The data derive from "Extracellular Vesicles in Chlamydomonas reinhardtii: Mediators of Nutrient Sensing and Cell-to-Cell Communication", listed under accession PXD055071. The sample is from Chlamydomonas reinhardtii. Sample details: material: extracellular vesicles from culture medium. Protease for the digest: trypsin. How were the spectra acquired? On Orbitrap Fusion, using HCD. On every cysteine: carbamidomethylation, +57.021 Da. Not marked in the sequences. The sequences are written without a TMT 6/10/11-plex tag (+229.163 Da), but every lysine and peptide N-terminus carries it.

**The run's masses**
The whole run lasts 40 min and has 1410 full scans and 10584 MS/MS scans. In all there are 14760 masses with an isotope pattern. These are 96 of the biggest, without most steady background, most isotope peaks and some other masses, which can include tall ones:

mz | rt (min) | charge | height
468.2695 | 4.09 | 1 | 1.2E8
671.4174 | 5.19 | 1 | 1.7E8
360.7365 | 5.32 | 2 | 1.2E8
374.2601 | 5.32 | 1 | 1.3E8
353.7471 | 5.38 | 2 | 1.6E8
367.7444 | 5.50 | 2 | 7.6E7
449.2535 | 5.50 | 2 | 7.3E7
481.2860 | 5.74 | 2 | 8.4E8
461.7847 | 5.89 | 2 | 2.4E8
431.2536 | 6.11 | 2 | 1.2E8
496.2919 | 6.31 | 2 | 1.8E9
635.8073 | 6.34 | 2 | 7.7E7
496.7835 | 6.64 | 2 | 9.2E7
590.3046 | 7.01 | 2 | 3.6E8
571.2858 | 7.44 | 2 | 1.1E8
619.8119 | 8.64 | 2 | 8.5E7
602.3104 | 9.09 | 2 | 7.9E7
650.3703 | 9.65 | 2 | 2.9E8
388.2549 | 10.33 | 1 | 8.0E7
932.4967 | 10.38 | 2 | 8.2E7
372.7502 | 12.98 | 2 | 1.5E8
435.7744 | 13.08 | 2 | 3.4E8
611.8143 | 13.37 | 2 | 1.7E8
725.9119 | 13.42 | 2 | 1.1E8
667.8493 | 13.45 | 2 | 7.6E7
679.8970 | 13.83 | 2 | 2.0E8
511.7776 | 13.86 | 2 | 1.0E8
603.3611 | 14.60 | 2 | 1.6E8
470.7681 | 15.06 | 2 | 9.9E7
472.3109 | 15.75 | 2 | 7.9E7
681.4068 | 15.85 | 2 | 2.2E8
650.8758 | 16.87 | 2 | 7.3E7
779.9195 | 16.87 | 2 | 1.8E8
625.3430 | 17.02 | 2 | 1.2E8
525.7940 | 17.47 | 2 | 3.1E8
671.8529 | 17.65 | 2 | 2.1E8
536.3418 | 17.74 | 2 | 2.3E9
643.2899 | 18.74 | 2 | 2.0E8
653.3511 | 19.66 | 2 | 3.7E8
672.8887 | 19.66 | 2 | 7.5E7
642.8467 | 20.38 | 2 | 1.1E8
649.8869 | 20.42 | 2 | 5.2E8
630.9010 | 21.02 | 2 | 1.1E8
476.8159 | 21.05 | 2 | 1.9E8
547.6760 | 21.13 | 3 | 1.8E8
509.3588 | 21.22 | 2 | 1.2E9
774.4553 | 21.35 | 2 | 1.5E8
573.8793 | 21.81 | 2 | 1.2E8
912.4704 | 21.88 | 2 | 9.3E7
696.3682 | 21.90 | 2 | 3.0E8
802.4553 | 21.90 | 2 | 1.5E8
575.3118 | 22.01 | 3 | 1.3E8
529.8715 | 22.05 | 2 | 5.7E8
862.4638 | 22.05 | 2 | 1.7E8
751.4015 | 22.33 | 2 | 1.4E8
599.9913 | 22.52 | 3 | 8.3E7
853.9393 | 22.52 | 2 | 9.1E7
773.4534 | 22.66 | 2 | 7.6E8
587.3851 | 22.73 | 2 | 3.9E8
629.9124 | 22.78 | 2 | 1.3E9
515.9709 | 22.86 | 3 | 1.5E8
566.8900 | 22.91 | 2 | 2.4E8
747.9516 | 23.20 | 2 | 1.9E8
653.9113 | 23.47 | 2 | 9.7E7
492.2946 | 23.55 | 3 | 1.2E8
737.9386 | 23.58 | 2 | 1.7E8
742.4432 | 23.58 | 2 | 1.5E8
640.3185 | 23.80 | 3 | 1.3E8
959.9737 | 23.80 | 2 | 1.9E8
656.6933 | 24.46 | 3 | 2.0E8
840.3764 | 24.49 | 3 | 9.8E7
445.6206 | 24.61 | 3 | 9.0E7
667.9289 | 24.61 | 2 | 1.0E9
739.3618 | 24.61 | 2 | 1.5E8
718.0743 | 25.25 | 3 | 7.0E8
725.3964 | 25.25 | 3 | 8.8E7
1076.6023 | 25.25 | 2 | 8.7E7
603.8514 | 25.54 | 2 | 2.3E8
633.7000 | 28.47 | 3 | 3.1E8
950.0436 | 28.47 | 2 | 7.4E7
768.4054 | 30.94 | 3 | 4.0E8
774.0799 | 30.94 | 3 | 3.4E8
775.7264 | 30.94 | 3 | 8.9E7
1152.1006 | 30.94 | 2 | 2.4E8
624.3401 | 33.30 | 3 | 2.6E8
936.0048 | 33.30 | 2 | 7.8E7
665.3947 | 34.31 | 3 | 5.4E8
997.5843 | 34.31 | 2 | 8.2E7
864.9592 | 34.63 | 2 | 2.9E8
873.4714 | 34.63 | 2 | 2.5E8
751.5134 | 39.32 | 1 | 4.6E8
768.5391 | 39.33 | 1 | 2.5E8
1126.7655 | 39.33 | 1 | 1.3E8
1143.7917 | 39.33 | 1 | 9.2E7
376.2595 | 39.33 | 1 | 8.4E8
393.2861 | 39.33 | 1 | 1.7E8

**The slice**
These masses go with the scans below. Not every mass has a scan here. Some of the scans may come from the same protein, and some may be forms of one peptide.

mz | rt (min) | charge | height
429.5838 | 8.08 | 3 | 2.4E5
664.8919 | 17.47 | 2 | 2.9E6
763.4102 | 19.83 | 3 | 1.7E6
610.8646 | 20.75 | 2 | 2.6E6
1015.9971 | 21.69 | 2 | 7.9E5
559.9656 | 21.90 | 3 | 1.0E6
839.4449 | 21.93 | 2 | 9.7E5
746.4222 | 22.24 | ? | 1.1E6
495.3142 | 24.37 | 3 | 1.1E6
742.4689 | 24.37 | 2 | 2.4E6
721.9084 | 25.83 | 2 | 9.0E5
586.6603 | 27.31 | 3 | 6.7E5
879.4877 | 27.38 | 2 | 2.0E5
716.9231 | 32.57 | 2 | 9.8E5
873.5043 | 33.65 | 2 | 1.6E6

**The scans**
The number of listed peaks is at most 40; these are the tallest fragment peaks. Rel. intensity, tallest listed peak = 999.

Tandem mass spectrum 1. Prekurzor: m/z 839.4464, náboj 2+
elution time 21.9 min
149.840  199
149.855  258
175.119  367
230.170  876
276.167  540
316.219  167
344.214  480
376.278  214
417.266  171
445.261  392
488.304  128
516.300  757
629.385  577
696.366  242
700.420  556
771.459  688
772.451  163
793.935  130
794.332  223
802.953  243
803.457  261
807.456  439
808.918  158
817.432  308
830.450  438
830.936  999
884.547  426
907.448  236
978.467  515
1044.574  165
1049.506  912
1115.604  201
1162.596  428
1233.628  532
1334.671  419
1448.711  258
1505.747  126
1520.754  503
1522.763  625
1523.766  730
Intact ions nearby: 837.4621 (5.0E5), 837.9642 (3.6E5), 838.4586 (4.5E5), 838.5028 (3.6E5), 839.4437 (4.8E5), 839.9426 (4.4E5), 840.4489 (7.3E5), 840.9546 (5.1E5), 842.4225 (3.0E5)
Peaks accounted for:
175.119,y1
276.167,y2
978.467,y9
1049.506,y10
1162.596,y11
1233.628,y12
1334.671,y13
344.214,b1
445.261,b2
516.300,b3
629.385,b4
700.420,b5
771.459,b6
884.547,b7
1044.574,b8
1115.604,b9
316.219,a1
417.266,a2
488.304,a3
830.450,precursor-H2O++
830.936,precursor-NH3++
230.170,cleaved tag
Plausible peptides:
- NTAIAAICAASETR - 99%

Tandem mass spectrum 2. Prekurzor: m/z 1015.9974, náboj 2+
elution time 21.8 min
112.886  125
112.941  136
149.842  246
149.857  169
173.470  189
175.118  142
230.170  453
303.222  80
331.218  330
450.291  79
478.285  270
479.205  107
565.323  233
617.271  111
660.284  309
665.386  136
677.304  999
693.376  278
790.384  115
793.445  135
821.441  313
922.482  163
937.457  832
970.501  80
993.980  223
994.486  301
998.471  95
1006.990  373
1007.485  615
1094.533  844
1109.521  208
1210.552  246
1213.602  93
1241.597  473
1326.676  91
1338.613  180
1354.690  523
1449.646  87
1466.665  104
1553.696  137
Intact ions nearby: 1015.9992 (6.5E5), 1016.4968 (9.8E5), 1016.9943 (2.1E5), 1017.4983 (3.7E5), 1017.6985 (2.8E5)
Peaks accounted for:
175.118,y1
479.205,y4
677.304,y6
790.384,y7
937.457,y8
1109.521,y10
1210.552,y11
1338.613,y12
1466.665,y13
1553.696,y14
331.218,b1
478.285,b2
565.323,b3
693.376,b4
821.441,b5
922.482,b6
1094.533,b8
1241.597,b9
1354.690,b10
660.284,y6-NH3
1449.646,y13-NH3
303.222,a1
450.291,a2
665.386,a4
793.445,a5
1213.602,a9
1006.990,precursor-H2O++
1007.485,precursor-NH3++
230.170,cleaved tag
Plausible peptides:
- TFSQQTGDFIPTCSGR - 99%

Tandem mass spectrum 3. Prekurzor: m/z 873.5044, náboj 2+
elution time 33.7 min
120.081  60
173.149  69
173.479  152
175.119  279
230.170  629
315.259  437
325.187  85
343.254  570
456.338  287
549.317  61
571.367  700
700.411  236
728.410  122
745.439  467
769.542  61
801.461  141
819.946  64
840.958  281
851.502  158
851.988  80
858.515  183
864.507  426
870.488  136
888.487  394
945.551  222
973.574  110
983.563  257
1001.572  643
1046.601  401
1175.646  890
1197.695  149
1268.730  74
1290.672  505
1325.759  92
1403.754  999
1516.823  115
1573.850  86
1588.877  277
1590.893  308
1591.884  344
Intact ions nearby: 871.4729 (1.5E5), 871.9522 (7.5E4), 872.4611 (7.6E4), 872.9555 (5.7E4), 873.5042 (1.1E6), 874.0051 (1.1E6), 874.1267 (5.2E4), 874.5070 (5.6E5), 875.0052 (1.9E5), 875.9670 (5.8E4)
Peaks accounted for:
175.119,y1
549.317,y5
745.439,y7
858.515,y8
945.551,y9
1046.601,y10
1175.646,y11
1290.672,y12
1403.754,y13
343.254,b1
456.338,b2
571.367,b3
700.411,b4
801.461,b5
888.487,b6
1001.572,b7
1197.695,b9
1268.730,b10
1325.759,b11
728.410,y7-NH3
870.488,b6-H2O
983.563,b7-H2O
315.259,a1
973.574,a7
864.507,precursor-H2O++
325.187,int. PVAG
120.081,imm. F
230.170,cleaved tag
Plausible peptides:
- ILDETSLPVAGFVR - 99%

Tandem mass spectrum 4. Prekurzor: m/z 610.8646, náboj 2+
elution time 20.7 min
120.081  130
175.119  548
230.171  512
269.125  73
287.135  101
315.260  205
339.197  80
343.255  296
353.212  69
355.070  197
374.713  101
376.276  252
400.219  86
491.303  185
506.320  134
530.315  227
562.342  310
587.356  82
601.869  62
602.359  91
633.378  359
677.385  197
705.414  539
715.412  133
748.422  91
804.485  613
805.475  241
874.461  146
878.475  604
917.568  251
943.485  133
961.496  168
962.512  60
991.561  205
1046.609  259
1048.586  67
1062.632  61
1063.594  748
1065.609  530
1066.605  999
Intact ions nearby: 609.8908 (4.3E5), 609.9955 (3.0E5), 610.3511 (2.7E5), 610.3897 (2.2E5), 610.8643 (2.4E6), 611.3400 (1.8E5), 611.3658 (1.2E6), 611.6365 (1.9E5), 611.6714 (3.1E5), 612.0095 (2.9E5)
Peaks accounted for:
175.119,y1
587.356,y5
715.412,y6
878.475,y7
343.255,b1
506.320,b2
705.414,b4
804.485,b5
917.568,b6
1046.609,b7
287.135,y2-NH3
400.219,y3-NH3
315.260,a1
230.171,cleaved tag
Plausible peptides:
- IYQAVIER - 99%

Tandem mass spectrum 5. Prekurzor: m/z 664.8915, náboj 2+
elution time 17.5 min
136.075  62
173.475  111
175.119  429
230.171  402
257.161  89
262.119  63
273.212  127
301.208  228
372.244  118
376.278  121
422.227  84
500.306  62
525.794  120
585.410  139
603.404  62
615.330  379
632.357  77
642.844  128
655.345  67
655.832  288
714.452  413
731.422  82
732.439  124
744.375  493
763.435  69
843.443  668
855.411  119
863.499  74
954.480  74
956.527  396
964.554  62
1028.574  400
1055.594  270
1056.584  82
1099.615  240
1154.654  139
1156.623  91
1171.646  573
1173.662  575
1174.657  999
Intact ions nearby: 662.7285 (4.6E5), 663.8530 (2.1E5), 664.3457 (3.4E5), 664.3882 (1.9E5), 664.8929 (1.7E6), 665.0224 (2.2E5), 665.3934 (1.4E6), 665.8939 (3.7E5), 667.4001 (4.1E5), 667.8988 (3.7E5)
Peaks accounted for:
175.119,y1
585.410,y5
714.452,y6
1028.574,y10
301.208,b1
372.244,b2
500.306,b4
615.330,b5
744.375,b6
843.443,b7
956.527,b8
1055.594,b9
1154.654,b10
257.161,y2-NH3
273.212,a1
230.171,cleaved tag
Plausible peptides:
- AAGADEVIVVR - 99%

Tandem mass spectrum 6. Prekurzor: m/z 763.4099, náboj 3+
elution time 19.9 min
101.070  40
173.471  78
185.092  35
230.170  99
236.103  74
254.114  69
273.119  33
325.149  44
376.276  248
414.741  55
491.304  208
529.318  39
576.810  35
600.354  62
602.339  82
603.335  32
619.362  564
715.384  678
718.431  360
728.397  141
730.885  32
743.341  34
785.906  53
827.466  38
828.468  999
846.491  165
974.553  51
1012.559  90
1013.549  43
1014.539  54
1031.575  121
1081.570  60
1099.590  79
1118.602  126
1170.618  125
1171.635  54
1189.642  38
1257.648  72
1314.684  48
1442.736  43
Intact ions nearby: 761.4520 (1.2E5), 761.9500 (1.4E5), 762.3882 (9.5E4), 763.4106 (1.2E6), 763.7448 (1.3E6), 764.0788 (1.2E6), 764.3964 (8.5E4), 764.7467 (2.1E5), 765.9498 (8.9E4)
Peaks accounted for:
376.276,y1
491.304,y2
619.362,y3
718.431,y4
846.491,y5
974.553,y6
1031.575,y7
1118.602,y8
1189.642,y9
730.885,y12++
529.318,b3
600.354,b4
715.384,b5
828.468,b6
1012.559,b8
1099.590,b9
1170.618,b10
1257.648,b11
1314.684,b12
1442.736,b13
602.339,y3-NH3
414.741,y5-H2O++
1013.549,y7-H2O
1014.539,y7-NH3
1171.635,y9-H2O
1081.570,b9-H2O
185.092,int. PS
273.119,int. SGQ
101.070,imm. Q
230.170,cleaved tag
Plausible peptides:
- ELGADLPSSASGQQVQDK - 99%

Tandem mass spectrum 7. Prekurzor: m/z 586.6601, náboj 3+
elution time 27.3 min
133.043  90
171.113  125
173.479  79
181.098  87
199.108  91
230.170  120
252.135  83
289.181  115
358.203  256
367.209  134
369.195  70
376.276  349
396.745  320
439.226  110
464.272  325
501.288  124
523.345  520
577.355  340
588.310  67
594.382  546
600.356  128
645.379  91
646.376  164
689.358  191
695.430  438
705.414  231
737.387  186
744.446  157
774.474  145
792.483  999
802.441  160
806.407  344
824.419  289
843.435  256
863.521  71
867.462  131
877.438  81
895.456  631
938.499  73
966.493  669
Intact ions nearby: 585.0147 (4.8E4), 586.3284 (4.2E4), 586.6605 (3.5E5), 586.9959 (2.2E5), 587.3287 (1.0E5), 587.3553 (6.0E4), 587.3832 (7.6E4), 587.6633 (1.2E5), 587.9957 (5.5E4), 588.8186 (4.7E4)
Peaks accounted for:
376.276,y1
523.345,y2
594.382,y3
695.430,y4
792.483,y5
396.745,y5++
863.521,y6
464.272,b2
577.355,b3
737.387,b4
824.419,b5
895.456,b6
966.493,b7
289.181,y3-NH3++
774.474,y5-H2O
806.407,b5-H2O
877.438,b6-H2O
867.462,a6
938.499,a7
171.113,int. PT-CO
181.098,int. PT-H2O
199.108,int. PT
133.043,imm. C(cam)
230.170,cleaved tag
Plausible peptides:
- SFICSAAPTAFK - 99%

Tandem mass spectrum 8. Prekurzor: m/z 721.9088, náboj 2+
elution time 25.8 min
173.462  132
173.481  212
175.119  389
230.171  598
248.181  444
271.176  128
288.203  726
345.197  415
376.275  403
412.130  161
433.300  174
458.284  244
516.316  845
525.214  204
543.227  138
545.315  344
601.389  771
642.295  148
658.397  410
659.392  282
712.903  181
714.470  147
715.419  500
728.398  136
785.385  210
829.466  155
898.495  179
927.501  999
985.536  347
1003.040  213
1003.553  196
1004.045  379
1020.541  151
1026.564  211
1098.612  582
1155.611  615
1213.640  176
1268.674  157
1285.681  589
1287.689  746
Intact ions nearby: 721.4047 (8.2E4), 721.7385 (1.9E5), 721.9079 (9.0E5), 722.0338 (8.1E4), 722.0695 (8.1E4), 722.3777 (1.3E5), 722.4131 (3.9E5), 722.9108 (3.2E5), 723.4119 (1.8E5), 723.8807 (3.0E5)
Peaks accounted for:
175.119,y1
288.203,y2
516.316,y4
728.398,y6
898.495,y8
985.536,y9
1098.612,y10
345.197,b1
458.284,b2
545.315,b3
658.397,b4
715.419,b5
927.501,b7
1026.564,b8
1155.611,b9
1268.674,b10
271.176,y2-NH3
712.903,precursor-H2O++
230.171,cleaved tag
Plausible peptides:
- DLSLGPDVELR - 99%

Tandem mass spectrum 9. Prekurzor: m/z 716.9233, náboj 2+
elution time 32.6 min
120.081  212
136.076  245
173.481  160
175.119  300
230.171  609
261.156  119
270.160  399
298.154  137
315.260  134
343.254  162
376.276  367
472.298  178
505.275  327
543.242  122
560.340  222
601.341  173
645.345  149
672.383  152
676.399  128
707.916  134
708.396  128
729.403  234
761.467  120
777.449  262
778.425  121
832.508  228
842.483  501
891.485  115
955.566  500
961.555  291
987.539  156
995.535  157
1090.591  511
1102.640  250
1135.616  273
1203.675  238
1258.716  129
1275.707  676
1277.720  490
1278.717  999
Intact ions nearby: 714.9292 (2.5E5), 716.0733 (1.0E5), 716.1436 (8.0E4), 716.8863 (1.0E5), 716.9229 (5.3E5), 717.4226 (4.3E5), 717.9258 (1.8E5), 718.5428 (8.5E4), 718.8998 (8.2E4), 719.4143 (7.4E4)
Peaks accounted for:
175.119,y1
761.467,y7
832.508,y8
961.555,y9
1090.591,y10
343.254,b1
472.298,b2
601.341,b3
672.383,b4
729.403,b5
842.483,b6
955.566,b7
1102.640,b8
1258.716,b10
315.260,a1
707.916,precursor-H2O++
120.081,imm. F
230.171,cleaved tag
Plausible peptides:
- LEEAGLLFVGR - 99%

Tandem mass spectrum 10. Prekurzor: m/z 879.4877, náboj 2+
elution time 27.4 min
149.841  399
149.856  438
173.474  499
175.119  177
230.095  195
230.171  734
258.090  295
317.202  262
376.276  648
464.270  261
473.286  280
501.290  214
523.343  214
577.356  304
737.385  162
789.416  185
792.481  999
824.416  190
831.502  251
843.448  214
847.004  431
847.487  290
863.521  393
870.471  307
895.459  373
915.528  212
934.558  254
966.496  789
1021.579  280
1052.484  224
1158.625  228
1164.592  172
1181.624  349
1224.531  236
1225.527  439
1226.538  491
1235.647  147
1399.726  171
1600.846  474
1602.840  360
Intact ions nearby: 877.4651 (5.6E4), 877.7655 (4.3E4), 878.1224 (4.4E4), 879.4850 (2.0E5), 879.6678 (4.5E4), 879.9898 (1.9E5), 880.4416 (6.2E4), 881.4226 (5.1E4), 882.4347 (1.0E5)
The same neutral mass as scan 7, in a different charge state and at about the same time. Shared peaks include that scan's b4, b5, b6, b7, y1, y2, y5 and y6.
Peaks accounted for:
376.276,y1
523.343,y2
792.481,y5
863.521,y6
934.558,y7
1021.579,y8
1181.624,y9
317.202,b1
464.270,b2
577.356,b3
737.385,b4
824.416,b5
895.459,b6
966.496,b7
1164.592,b9
870.471,precursor-H2O++
230.171,cleaved tag
Plausible peptides:
- SFICSAAPTAFK - 99%

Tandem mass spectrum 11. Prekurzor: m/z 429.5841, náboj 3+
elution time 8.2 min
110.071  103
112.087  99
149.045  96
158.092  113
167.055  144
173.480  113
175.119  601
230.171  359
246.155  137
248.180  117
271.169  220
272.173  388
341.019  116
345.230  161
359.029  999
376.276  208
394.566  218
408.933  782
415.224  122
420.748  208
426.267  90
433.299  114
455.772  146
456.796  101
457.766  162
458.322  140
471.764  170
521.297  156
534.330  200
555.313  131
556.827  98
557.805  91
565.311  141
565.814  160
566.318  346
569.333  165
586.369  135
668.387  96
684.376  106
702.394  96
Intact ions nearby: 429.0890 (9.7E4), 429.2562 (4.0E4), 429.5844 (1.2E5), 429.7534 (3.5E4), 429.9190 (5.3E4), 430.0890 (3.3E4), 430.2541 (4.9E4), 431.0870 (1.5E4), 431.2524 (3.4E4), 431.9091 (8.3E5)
Peaks accounted for:
175.119,y1
246.155,y2
345.230,y3
586.369,y5
415.224,b5++
471.764,b6++
521.297,b7++
556.827,b8++
158.092,y1-NH3
569.333,y5-NH3
426.267,b2-NH3
555.313,b3-NH3
112.087,imm. R-NH3
230.171,cleaved tag
Plausible peptides:
- GREEQLVAR - 99%

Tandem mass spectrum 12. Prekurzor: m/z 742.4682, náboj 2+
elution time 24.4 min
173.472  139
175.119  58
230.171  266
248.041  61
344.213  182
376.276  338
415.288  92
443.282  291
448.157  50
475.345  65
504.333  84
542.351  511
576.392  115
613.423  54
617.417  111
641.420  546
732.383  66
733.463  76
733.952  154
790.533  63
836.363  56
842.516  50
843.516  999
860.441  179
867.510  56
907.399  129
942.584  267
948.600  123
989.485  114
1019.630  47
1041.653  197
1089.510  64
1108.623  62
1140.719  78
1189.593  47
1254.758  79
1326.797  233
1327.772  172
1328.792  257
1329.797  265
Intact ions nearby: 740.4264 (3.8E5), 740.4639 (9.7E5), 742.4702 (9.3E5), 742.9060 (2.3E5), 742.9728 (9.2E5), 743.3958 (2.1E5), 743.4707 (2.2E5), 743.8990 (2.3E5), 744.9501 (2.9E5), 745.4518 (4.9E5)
Peaks accounted for:
376.276,y1
504.333,y2
617.417,y3
843.516,y5
942.584,y6
1041.653,y7
1140.719,y8
344.213,b1
443.282,b2
542.351,b3
641.420,b4
867.510,b6
415.288,a2
613.423,a4
733.463,precursor-H2O++
733.952,precursor-NH3++
230.171,cleaved tag
Plausible peptides:
- NVVVPELQK - 99%

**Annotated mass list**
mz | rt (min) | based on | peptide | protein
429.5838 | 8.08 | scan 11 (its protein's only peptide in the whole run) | GREEQLVAR | Uncharacterized protein (A0A2K3D1Z4) (rests on one peptide)
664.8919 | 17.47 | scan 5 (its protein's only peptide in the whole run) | AAGADEVIVVR | Enoyl reductase (ER) domain-containing protein (A8J6Y3) (rests on one peptide)
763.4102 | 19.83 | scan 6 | ELGADLPSSASGQQVQDK | C-type lectin domain-containing protein (A0A2K3E4Z2)
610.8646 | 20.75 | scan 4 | IYQAVIER | CTP synthase (A0A2K3DF88)
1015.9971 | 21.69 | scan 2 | TFSQQTGDFIPTCSGR | C-type lectin domain-containing protein (A0A2K3E4Z2)
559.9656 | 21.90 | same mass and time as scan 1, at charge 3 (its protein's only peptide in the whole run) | NTAIAAICAASETR | C-type lectin domain-containing protein (A0A2K3E4V7) (rests on one peptide)
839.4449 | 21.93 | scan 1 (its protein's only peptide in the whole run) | NTAIAAICAASETR | C-type lectin domain-containing protein (A0A2K3E4V7) (rests on one peptide)
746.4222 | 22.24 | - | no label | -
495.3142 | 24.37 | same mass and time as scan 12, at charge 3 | NVVVPELQK | C-type lectin domain-containing protein (A0A2K3E4Z2)
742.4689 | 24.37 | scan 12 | NVVVPELQK | C-type lectin domain-containing protein (A0A2K3E4Z2)
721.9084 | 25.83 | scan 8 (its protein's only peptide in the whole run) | DLSLGPDVELR | SOUL heme-binding protein (A0A2K3DQW1) (rests on one peptide)
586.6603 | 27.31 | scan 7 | SFICSAAPTAFK | Peptidase M11 gametolysin domain-containing protein (A0A2K3DP11)
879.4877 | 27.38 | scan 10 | SFICSAAPTAFK | Peptidase M11 gametolysin domain-containing protein (A0A2K3DP11)
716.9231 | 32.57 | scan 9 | LEEAGLLFVGR | CTP synthase (A0A2K3DF88)
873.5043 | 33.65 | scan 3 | ILDETSLPVAGFVR | C-type lectin domain-containing protein (A0A2K3E4Z2)

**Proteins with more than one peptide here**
- Scans 2, 3, 6 and 12: 4 peptides of C-type lectin domain-containing protein (CHLRE_01g002861v5, A0A2K3E4Z2). These scans cover residues 786-799, 1370-1387, 1637-1645 and 2247-2262 of its 2722 residues.
- Scans 4 and 9: 2 peptides of CTP synthase (CHLRE_09g406050v5, A0A2K3DF88). These scans cover residues 96-103 and 494-504 of its 595 residues.